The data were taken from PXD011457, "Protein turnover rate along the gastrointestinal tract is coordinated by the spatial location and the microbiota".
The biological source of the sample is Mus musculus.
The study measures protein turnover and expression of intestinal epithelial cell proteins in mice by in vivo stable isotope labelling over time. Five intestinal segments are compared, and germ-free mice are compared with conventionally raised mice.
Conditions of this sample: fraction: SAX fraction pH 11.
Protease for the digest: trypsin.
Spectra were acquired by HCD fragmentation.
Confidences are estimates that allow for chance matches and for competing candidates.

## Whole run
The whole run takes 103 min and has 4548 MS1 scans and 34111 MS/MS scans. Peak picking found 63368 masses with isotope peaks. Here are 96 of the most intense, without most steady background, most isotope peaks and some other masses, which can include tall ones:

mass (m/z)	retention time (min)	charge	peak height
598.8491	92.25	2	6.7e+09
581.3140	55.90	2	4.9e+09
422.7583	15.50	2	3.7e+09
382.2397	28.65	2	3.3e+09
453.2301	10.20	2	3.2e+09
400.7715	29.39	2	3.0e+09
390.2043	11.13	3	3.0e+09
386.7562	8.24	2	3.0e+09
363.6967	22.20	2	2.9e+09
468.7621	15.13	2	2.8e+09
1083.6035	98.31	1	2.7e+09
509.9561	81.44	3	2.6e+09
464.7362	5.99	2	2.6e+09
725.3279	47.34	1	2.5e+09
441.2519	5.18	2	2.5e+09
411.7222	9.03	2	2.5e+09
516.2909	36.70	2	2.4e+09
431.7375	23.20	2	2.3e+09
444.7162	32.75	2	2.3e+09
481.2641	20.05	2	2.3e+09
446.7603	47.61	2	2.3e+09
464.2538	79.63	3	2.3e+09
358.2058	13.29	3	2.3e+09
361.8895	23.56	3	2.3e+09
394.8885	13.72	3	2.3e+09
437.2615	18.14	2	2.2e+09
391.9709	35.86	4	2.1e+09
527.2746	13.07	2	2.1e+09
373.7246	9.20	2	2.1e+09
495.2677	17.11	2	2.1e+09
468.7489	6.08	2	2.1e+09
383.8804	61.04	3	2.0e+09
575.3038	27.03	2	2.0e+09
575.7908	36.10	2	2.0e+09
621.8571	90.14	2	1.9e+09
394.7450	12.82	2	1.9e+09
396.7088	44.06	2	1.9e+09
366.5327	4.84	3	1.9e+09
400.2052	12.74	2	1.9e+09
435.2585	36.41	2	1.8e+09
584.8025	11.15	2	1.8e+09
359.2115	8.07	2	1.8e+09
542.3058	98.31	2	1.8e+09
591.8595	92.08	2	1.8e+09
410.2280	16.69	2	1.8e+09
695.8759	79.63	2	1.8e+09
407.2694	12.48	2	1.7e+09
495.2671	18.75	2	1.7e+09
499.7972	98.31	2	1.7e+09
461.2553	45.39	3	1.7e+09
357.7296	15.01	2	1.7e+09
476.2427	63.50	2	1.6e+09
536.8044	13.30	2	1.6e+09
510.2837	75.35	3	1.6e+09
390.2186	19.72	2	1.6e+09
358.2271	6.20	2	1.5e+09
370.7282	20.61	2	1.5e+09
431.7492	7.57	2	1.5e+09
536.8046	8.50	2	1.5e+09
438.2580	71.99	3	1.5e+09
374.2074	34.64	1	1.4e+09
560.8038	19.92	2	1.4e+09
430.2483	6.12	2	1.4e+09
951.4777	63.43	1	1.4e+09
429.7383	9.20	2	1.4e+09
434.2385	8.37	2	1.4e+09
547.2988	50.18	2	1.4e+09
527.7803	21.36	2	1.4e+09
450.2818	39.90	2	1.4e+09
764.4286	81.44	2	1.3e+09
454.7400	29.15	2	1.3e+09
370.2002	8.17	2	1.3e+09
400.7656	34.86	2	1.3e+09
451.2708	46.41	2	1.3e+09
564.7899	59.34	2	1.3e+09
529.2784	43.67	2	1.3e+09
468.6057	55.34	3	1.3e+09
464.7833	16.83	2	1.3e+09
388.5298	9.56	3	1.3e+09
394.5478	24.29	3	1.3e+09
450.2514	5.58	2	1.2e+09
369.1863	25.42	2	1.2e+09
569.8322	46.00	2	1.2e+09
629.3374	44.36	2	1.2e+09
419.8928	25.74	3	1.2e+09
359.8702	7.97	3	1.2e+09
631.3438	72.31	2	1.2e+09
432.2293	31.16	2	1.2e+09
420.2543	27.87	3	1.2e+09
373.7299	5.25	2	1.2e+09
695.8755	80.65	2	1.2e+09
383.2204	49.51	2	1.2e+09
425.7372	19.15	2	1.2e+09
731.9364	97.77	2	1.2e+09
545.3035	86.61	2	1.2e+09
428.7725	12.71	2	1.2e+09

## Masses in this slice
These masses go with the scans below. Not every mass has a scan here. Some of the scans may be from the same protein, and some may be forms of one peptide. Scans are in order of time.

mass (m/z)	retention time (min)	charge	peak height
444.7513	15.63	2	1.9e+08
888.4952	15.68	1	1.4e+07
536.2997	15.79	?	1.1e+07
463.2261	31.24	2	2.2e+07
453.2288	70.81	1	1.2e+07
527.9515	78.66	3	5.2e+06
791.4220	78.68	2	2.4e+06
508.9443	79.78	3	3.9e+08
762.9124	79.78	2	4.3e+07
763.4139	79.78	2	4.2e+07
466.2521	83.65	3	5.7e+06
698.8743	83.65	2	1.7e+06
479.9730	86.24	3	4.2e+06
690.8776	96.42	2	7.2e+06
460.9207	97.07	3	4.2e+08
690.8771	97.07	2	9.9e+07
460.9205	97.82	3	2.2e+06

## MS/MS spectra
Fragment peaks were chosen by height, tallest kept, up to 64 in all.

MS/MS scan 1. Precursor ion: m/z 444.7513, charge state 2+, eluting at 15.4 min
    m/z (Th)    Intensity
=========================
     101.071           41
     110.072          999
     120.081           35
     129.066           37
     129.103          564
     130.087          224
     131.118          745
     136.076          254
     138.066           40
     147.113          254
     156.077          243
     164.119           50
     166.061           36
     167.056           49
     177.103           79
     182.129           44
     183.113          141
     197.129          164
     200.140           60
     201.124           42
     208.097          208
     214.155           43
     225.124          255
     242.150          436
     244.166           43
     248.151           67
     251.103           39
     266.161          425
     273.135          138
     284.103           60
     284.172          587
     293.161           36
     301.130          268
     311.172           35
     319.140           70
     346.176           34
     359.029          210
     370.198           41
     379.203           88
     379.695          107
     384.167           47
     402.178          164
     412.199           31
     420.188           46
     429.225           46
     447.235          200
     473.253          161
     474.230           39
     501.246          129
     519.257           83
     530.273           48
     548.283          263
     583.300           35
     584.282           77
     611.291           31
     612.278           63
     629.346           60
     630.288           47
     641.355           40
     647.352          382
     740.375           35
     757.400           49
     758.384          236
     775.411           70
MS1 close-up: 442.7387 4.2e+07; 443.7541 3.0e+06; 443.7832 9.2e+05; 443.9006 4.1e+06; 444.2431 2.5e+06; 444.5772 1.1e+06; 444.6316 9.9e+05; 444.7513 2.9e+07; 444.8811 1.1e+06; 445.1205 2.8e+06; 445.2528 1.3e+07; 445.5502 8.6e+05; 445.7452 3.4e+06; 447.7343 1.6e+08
Suggested sequence: LQVTYHK 99%
From: Sucrase-isomaltase, intestinal (Mgam, A0A571BF69)
Assignments: 147.11 = y1+, 284.17 = y2+, 447.24 = y3+, 548.28 = y4+, 647.35 = y5+, 775.41 = y6+, 242.15 = b2+, 129.10 = y1-H2O+, 130.09 = y1-NH3+, 266.16 = y2-H2O+, 429.23 = y3-H2O+, 530.27 = y4-H2O+, 629.35 = y5-H2O+, 757.40 = y6-H2O+, 758.38 = y6-NH3+, 379.20 = y6-H2O++, 379.70 = y6-NH3++, 225.12 = b2-NH3+, 214.16 = a2+, 183.11 = int VT-H2O, 201.12 = int VT, 273.14 = int YH-CO, 301.13 = int YH, 384.17 = int TYH-H2O, 402.18 = int TYH, 501.25 = int VTYH, 101.07 = immonium Q, 110.07 = immonium H, 136.08 = immonium Y

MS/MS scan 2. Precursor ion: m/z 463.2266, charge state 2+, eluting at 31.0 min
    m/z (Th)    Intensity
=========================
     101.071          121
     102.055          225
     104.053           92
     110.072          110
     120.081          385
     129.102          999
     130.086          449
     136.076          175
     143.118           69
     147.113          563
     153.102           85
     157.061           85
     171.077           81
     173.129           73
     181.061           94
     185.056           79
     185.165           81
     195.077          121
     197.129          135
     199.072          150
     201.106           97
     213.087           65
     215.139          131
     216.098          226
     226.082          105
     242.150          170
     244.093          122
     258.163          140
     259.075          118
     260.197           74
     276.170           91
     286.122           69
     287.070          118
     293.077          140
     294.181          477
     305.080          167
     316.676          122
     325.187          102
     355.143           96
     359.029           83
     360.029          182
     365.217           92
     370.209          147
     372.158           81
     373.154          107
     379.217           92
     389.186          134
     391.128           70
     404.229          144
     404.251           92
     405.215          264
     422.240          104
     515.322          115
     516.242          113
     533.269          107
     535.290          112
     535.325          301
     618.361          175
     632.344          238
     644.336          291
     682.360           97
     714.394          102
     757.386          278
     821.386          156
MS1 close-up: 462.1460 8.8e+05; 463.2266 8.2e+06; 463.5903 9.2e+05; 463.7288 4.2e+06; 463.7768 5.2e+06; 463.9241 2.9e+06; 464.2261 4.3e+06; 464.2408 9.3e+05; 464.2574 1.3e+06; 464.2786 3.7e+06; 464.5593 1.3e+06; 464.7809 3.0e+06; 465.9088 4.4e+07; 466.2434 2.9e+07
Suggested sequence: NEM[Oxidation]LQFK 99%
From: Sucrase-isomaltase, intestinal (Mgam, A0A571BF69)
Assignments: 147.11 = y1+, 294.18 = y2+, 422.24 = y3+, 535.33 = y4+, 682.36 = y5+, 244.09 = b2+, 391.13 = b3+, 129.10 = y1-H2O+, 130.09 = y1-NH3+, 276.17 = y2-H2O+, 404.23 = y3-H2O+, 405.22 = y3-NH3+, 618.36 = y5-CH4SO+, 226.08 = b2-H2O+, 216.10 = a2+, 389.19 = int M[Oxidation]LQ, 101.07 = immonium Q, 102.06 = immonium E, 104.05 = immonium M, 120.08 = immonium F

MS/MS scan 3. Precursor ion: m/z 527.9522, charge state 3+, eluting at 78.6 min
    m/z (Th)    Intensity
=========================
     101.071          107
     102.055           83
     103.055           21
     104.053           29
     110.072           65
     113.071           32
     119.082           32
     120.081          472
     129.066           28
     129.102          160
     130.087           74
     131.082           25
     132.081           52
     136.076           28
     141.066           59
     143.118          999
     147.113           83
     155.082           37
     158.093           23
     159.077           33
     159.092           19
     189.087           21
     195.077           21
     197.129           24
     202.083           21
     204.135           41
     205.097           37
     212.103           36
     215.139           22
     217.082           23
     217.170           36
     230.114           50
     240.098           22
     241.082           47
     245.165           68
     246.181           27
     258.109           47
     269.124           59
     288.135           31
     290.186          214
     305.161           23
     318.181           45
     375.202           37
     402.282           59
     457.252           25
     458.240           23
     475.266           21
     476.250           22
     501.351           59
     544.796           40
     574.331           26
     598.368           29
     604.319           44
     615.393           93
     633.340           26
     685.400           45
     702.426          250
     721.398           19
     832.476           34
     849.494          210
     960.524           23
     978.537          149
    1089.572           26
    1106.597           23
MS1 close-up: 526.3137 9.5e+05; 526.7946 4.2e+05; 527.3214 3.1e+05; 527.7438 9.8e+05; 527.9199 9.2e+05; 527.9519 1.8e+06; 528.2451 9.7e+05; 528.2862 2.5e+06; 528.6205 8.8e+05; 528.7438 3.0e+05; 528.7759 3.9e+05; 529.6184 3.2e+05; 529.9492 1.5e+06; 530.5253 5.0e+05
Suggested sequence: [Carbamidomethyl]-IFGTQEFSNVRVK 75%
From: Sucrase-isomaltase, intestinal (Mgam, A0A571BF69), if the peptide is right
Assignments: 147.11 = y1+, 246.18 = y2+, 402.28 = y3+, 501.35 = y4+, 615.39 = y5+, 702.43 = y6+, 849.49 = y7+, 978.54 = y8+, 1106.60 = y9+, 318.18 = b2+, 375.20 = b3+, 476.25 = b4+, 129.10 = y1-H2O+, 130.09 = y1-NH3+, 598.37 = y5-NH3+, 685.40 = y6-NH3+, 960.52 = y8-H2O+, 1089.57 = y9-NH3+, 544.80 = y9-H2O++, 458.24 = b4-H2O+, 143.12 = a1+, 290.19 = a2+, 131.08 = int GT-CO, 141.07 = int GT-H2O, 159.08 = int GT, 202.08 = int SN, 205.10 = int FG, 212.10 = int TQ-H2O, 230.11 = int TQ, 240.10 = int QE-H2O, 258.11 = int QE, 457.25 = int SNVR, 101.07 = immonium Q, 102.06 = immonium E, 120.08 = immonium F

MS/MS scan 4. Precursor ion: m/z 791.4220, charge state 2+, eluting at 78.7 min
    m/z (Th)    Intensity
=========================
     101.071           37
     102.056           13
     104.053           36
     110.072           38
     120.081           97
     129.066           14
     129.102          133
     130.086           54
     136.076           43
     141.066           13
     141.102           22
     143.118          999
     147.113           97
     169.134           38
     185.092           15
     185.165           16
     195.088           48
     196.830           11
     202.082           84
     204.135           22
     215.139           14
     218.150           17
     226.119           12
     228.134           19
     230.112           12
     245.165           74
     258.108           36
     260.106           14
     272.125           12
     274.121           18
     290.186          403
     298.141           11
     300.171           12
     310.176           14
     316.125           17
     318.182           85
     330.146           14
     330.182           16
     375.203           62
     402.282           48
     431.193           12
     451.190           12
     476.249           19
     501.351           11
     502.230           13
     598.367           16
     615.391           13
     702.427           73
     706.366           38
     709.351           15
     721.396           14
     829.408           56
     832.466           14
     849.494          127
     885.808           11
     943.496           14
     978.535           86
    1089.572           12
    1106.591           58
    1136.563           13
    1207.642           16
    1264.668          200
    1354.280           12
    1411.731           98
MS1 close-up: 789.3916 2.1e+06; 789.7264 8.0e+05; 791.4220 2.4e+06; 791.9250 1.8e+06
Suggested sequence: [Carbamidomethyl]-IFGTQEFSNVRVK 85%
From: Sucrase-isomaltase, intestinal (Mgam, A0A571BF69)
Assignments: 147.11 = y1+, 402.28 = y3+, 501.35 = y4+, 615.39 = y5+, 702.43 = y6+, 849.49 = y7+, 978.54 = y8+, 1106.59 = y9+, 1207.64 = y10+, 1264.67 = y11+, 1411.73 = y12+, 706.37 = y12++, 318.18 = b2+, 375.20 = b3+, 476.25 = b4+, 129.10 = y1-H2O+, 130.09 = y1-NH3+, 598.37 = y5-NH3+, 832.47 = y7-NH3+, 1089.57 = y9-NH3+, 300.17 = b2-H2O+, 143.12 = a1+, 290.19 = a2+, 202.08 = int SN, 230.11 = int TQ, 258.11 = int QE, 101.07 = immonium Q, 102.06 = immonium E, 120.08 = immonium F

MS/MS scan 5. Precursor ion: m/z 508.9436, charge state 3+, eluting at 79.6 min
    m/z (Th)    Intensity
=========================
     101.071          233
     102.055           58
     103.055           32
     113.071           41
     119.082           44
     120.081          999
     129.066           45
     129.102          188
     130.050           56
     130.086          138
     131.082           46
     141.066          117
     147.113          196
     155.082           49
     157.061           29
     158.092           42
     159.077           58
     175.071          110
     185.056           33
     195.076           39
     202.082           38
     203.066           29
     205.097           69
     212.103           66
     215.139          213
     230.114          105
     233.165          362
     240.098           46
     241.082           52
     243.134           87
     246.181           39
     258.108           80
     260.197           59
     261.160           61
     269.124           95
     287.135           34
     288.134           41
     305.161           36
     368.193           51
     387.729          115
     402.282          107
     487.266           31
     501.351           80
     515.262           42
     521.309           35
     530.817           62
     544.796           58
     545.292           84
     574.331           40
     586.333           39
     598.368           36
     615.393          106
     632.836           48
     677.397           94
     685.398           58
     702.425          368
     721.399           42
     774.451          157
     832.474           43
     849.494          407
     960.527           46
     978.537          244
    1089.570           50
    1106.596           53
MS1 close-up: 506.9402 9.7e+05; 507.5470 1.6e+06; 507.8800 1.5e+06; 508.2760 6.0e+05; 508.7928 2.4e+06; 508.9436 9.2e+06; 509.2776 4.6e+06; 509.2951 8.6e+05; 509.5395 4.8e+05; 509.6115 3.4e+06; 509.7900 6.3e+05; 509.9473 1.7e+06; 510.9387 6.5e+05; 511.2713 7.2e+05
Against scan 4, the neutral mass is about 57.02 Da lighter. The peaks in common include scan 4's y1+, y3+, y4+, y5+, y6+, y7+, y8+ and y9+. Shifted by that mass: that scan's b2+ to 261.16.
Suggested sequence: IFGTQEFSNVRVK 99%
From: Sucrase-isomaltase, intestinal (Mgam, A0A571BF69)
Assignments: 147.11 = y1+, 246.18 = y2+, 402.28 = y3+, 501.35 = y4+, 615.39 = y5+, 702.43 = y6+, 849.49 = y7+, 978.54 = y8+, 1106.60 = y9+, 632.84 = y11++, 261.16 = b2+, 129.10 = y1-H2O+, 130.09 = y1-NH3+, 598.37 = y5-NH3+, 685.40 = y6-NH3+, 832.47 = y7-NH3+, 960.53 = y8-H2O+, 1089.57 = y9-NH3+, 544.80 = y9-H2O++, 545.29 = y9-NH3++, 233.17 = a2+, 131.08 = int GT-CO, 141.07 = int GT-H2O, 159.08 = int GT, 202.08 = int SN, 205.10 = int FG, 212.10 = int TQ-H2O, 230.11 = int TQ, 240.10 = int QE-H2O, 258.11 = int QE, 269.12 = int GTQ-H2O, 287.14 = int GTQ, 101.07 = immonium Q, 102.06 = immonium E, 120.08 = immonium F

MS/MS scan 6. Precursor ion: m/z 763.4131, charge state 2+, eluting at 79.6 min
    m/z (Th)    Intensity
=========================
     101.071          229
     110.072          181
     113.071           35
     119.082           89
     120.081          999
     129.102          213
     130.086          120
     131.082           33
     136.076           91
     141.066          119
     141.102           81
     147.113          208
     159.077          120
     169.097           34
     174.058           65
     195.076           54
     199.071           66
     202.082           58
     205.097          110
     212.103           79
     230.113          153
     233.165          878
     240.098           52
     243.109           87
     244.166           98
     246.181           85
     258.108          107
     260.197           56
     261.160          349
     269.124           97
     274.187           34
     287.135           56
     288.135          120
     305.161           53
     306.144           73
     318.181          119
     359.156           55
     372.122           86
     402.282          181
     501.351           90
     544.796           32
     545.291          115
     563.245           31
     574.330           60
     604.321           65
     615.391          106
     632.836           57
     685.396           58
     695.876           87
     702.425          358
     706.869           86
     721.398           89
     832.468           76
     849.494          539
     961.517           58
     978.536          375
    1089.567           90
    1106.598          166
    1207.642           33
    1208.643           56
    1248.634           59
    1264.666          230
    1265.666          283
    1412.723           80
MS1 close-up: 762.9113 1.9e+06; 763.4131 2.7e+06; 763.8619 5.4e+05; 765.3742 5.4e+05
Suggested sequence: IFGTQEFSNVRVK at M+1 99%
From: Sucrase-isomaltase, intestinal (Mgam, A0A571BF69)
Assignments: 147.11 = y1+, 246.18 = y2+, 402.28 = y3+, 501.35 = y4+, 615.39 = y5+, 702.43 = y6+, 849.49 = y7+, 978.54 = y8+, 1106.60 = y9+, 1207.64 = y10+, 604.32 = y10++, 1264.67 = y11+, 632.84 = y11++, 261.16 = b2+, 318.18 = b3+, 129.10 = y1-H2O+, 130.09 = y1-NH3+, 685.40 = y6-NH3+, 832.47 = y7-NH3+, 961.52 = y8-NH3+, 1089.57 = y9-NH3+, 544.80 = y9-H2O++, 545.29 = y9-NH3++, 233.17 = a2+, 131.08 = int GT-CO, 141.07 = int GT-H2O, 159.08 = int GT, 202.08 = int SN, 205.10 = int FG, 212.10 = int TQ-H2O, 230.11 = int TQ, 240.10 = int QE-H2O, 258.11 = int QE, 269.12 = int GTQ-H2O, 287.14 = int GTQ, 288.14 = int FGT-H2O, 306.14 = int FGT, 359.16 = int TQE, 101.07 = immonium Q, 120.08 = immonium F, 1208.64 = y10+ 13C, 1265.67 = y11+ 13C

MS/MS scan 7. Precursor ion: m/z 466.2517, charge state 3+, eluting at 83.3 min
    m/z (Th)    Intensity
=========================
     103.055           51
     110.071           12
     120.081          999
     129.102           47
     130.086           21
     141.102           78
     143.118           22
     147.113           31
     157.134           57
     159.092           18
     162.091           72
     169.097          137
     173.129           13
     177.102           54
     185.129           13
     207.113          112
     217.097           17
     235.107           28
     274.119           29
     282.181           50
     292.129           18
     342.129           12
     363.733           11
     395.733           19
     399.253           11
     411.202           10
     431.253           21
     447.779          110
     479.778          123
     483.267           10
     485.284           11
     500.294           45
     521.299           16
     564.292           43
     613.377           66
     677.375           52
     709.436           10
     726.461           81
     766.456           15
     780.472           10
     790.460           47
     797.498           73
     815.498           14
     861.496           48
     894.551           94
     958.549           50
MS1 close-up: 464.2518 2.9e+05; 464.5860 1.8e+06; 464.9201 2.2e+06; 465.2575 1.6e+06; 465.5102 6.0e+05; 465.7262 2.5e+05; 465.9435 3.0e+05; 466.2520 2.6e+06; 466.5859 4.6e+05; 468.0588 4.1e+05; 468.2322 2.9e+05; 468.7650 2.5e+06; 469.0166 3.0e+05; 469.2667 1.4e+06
Suggested sequence: FSGFPALINRM[Oxidation]K 99%
From: Sucrase-isomaltase, intestinal (Mgam, A0A571BF69)
Assignments: 147.11 = y1+, 564.29 = y4+, 677.38 = y5+, 790.46 = y6+, 395.73 = y6++, 861.50 = y7+, 431.25 = y7++, 958.55 = y8+, 479.78 = y8++, 235.11 = b2+, 292.13 = b3+, 129.10 = y1-H2O+, 130.09 = y1-NH3+, 500.29 = y4-CH4SO+, 613.38 = y5-CH4SO+, 726.46 = y6-CH4SO+, 363.73 = y6-CH4SO++, 797.50 = y7-CH4SO+, 399.25 = y7-CH4SO++, 894.55 = y8-CH4SO+, 447.78 = y8-CH4SO++, 217.10 = b2-H2O+, 274.12 = b3-H2O+, 207.11 = a2+, 141.10 = int PA-CO, 157.13 = int AL-CO, 169.10 = int PA, 185.13 = int AL, 282.18 = int PAL, 120.08 = immonium F

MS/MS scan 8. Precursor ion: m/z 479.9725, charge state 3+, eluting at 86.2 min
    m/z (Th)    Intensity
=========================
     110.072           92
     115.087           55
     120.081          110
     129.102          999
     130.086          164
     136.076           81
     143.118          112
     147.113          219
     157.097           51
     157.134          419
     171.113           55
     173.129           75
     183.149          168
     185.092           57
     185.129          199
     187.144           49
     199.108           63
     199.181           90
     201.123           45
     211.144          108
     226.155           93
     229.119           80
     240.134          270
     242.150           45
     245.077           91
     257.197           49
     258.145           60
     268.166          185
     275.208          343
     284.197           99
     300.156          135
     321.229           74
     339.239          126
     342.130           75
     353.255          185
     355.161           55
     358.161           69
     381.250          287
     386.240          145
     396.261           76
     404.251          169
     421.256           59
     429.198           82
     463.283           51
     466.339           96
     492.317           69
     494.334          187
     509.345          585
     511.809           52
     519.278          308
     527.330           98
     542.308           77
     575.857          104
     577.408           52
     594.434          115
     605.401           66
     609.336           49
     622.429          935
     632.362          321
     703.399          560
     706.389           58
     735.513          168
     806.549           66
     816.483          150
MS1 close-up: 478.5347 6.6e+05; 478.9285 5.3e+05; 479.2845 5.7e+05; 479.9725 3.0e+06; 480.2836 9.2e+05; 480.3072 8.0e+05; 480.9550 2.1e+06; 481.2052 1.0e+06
Suggested sequence: KPLGLLIALDEKK 99%
From: Sucrase-isomaltase, intestinal (Mgam, A0A571BF69)
Assignments: 147.11 = y1+, 275.21 = y2+, 404.25 = y3+, 519.28 = y4+, 632.36 = y5+, 703.40 = y6+, 816.48 = y7+, 226.16 = b2+, 339.24 = b3+, 396.26 = b4+, 509.35 = b5+, 622.43 = b6+, 735.51 = b7+, 806.55 = b8+, 129.10 = y1-H2O+, 130.09 = y1-NH3+, 257.20 = y2-H2O+, 386.24 = y3-H2O+, 321.23 = b3-H2O+, 492.32 = b5-NH3+, 605.40 = b6-NH3+, 594.43 = a6+, 143.12 = int LG-CO, 157.13 = int IA-CO, 171.11 = int LG, 183.15 = int PL-CO, 185.13 = int IA, 201.12 = int LD-CO, 211.14 = int PL, 229.12 = int LD, 240.13 = int EK-H2O, 245.08 = int DE, 258.15 = int EK, 268.17 = int PLG, 284.20 = int LGL, 300.16 = int ALD, 358.16 = int LDE, 381.25 = int PLGL, 429.20 = int ALDE, 494.33 = int PLGLL

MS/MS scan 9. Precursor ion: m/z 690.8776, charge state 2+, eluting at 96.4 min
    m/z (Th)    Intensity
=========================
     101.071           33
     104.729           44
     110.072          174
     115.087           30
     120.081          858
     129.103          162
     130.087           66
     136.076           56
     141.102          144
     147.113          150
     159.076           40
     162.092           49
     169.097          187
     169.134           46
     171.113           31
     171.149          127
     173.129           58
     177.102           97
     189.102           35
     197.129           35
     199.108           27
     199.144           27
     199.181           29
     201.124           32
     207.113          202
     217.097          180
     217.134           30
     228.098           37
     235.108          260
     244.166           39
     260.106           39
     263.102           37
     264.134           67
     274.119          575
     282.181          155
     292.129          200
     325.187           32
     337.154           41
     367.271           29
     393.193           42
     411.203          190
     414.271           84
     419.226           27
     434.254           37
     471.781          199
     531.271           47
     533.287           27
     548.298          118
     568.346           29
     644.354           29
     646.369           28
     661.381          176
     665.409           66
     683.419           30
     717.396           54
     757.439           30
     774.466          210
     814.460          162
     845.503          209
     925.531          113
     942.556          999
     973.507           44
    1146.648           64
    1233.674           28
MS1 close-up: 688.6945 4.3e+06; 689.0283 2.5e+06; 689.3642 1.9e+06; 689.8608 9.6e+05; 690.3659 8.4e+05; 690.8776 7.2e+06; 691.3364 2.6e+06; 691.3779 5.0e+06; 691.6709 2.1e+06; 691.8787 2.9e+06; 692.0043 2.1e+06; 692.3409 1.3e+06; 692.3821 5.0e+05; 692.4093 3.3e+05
Relative to scan 7, this peptide measures about 15.99 Da lighter. The peaks in common include scan 7's b2+, b3+ and y1+. Shifted by that mass: scan 7's y4+ to 548.30, y5+ to 661.38, y6+ to 774.47, y7+ to 845.50, y8+ to 942.56.
Suggested sequence: FSGFPALINRMK 99%
From: Sucrase-isomaltase, intestinal (Mgam, A0A571BF69)
Assignments: 147.11 = y1+, 434.25 = y3+, 548.30 = y4+, 661.38 = y5+, 774.47 = y6+, 845.50 = y7+, 942.56 = y8+, 471.78 = y8++, 1146.65 = y10+, 1233.67 = y11+, 235.11 = b2+, 292.13 = b3+, 129.10 = y1-H2O+, 130.09 = y1-NH3+, 531.27 = y4-NH3+, 644.35 = y5-NH3+, 757.44 = y6-NH3+, 925.53 = y8-NH3+, 217.10 = b2-H2O+, 274.12 = b3-H2O+, 207.11 = a2+, 264.13 = a3+, 141.10 = int PA-CO, 169.10 = int PA, 282.18 = int PAL, 665.41 = int PALINR, 120.08 = immonium F

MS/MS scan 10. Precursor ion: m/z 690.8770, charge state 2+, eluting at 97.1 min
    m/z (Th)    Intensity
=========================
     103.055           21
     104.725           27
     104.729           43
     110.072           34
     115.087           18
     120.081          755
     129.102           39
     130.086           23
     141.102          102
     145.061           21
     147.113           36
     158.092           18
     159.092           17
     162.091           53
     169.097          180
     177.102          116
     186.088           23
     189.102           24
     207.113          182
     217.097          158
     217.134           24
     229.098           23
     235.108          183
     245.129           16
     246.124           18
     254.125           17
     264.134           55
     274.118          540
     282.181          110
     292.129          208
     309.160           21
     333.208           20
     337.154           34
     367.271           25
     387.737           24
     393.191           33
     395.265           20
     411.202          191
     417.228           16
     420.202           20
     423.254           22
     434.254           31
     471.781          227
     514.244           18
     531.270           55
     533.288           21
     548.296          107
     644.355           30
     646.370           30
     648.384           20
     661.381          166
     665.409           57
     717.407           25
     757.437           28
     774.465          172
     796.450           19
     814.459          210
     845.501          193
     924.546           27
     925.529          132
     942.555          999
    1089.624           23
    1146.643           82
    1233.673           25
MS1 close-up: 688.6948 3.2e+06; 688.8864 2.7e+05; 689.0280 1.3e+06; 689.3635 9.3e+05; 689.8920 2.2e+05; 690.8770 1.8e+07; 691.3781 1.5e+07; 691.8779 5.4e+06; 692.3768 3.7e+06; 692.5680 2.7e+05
Same precursor as scan 9. Recurring here: that scan's y4+, y5+, y6+, y7+, y8+, y8++, y10+ and y11+.
Suggested sequence: FSGFPALINRMK 99%
From: Sucrase-isomaltase, intestinal (Mgam, A0A571BF69)
Assignments: 147.11 = y1+, 434.25 = y3+, 548.30 = y4+, 661.38 = y5+, 774.47 = y6+, 387.74 = y6++, 845.50 = y7+, 423.25 = y7++, 942.56 = y8+, 471.78 = y8++, 1089.62 = y9+, 1146.64 = y10+, 1233.67 = y11+, 235.11 = b2+, 292.13 = b3+, 129.10 = y1-H2O+, 130.09 = y1-NH3+, 417.23 = y3-NH3+, 531.27 = y4-NH3+, 644.36 = y5-NH3+, 757.44 = y6-NH3+, 925.53 = y8-NH3+, 217.10 = b2-H2O+, 274.12 = b3-H2O+, 207.11 = a2+, 264.13 = a3+, 141.10 = int PA-CO, 145.06 = int SG, 169.10 = int PA, 217.13 = int FP-CO, 245.13 = int FP, 282.18 = int PAL, 395.27 = int PALI, 665.41 = int PALINR, 120.08 = immonium F

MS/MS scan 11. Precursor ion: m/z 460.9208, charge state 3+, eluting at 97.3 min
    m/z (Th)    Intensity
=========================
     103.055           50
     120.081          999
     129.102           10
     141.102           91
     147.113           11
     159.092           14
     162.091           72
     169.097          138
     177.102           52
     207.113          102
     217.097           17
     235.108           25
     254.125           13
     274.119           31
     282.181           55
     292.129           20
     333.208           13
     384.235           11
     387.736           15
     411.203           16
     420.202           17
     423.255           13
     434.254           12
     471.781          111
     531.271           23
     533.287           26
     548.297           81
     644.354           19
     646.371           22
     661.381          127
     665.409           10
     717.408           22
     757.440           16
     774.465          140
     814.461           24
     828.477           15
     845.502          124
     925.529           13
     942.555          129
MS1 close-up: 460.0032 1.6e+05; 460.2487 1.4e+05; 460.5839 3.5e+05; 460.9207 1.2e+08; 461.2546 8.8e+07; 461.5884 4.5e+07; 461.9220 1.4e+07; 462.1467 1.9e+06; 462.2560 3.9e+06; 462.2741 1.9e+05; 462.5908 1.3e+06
The same neutral mass as scan 9, in a different charge state. The peaks in common include scan 9's y1+, y3+, y4+, y5+, y6+, y7+, y8+ and y8++.
Suggested sequence: FSGFPALINRMK 99%
From: Sucrase-isomaltase, intestinal (Mgam, A0A571BF69)
Assignments: 147.11 = y1+, 434.25 = y3+, 548.30 = y4+, 661.38 = y5+, 774.47 = y6+, 387.74 = y6++, 845.50 = y7+, 423.26 = y7++, 942.56 = y8+, 471.78 = y8++, 235.11 = b2+, 292.13 = b3+, 129.10 = y1-H2O+, 531.27 = y4-NH3+, 644.35 = y5-NH3+, 757.44 = y6-NH3+, 828.48 = y7-NH3+, 925.53 = y8-NH3+, 217.10 = b2-H2O+, 274.12 = b3-H2O+, 207.11 = a2+, 141.10 = int PA-CO, 169.10 = int PA, 282.18 = int PAL, 384.24 = int INR, 665.41 = int PALINR, 120.08 = immonium F

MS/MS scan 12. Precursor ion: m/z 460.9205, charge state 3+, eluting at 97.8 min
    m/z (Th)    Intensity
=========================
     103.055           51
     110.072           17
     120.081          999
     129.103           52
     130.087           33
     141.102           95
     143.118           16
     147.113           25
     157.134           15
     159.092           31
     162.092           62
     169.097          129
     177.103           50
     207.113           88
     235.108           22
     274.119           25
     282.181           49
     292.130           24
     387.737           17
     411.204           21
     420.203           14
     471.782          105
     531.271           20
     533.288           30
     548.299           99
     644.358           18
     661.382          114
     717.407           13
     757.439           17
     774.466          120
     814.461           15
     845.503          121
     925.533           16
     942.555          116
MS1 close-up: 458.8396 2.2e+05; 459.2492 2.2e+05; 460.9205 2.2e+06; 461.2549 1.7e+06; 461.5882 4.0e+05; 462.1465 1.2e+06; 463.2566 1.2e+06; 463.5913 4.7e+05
Same neutral mass as scan 10, at another charge. Shared peaks include scan 10's y1+, y4+, y5+, y6+, y6++, y7+, y8+ and y8++.
Suggested sequence: FSGFPALINRMK 99%
From: Sucrase-isomaltase, intestinal (Mgam, A0A571BF69)
Assignments: 147.11 = y1+, 548.30 = y4+, 661.38 = y5+, 774.47 = y6+, 387.74 = y6++, 845.50 = y7+, 942.56 = y8+, 471.78 = y8++, 235.11 = b2+, 292.13 = b3+, 129.10 = y1-H2O+, 130.09 = y1-NH3+, 531.27 = y4-NH3+, 644.36 = y5-NH3+, 757.44 = y6-NH3+, 925.53 = y8-NH3+, 274.12 = b3-H2O+, 207.11 = a2+, 141.10 = int PA-CO, 169.10 = int PA, 282.18 = int PAL, 120.08 = immonium F

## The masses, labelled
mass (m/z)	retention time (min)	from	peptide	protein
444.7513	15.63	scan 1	LQVTYHK	Mgam
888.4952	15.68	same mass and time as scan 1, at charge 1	LQVTYHK	Mgam
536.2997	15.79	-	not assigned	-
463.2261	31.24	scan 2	NEM[Oxidation]LQFK	Mgam
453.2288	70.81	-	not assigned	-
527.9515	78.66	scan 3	[Carbamidomethyl]-IFGTQEFSNVRVK (uncertain)	Mgam, if the peptide is right
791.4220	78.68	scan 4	[Carbamidomethyl]-IFGTQEFSNVRVK	Mgam
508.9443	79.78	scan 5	IFGTQEFSNVRVK	Mgam
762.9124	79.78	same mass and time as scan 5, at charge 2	IFGTQEFSNVRVK	Mgam
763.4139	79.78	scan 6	IFGTQEFSNVRVK at M+1	Mgam
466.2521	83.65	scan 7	FSGFPALINRM[Oxidation]K	Mgam
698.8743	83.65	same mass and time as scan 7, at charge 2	FSGFPALINRM[Oxidation]K	Mgam
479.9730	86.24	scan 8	KPLGLLIALDEKK	Mgam
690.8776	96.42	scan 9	FSGFPALINRMK	Mgam
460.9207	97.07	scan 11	FSGFPALINRMK	Mgam
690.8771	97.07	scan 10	FSGFPALINRMK	Mgam
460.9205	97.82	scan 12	FSGFPALINRMK	Mgam

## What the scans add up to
- Scans 1, 2, 4, 5, 6, 7, 8, 9, 10, 11 and 12: 5 peptides of Sucrase-isomaltase, intestinal (Mgam, A0A571BF69). These scans cover residues 1014-1027, 1269-1280, 1705-1717 and 1773-1785 of its 3616 residues. Scan 3 may belong here too.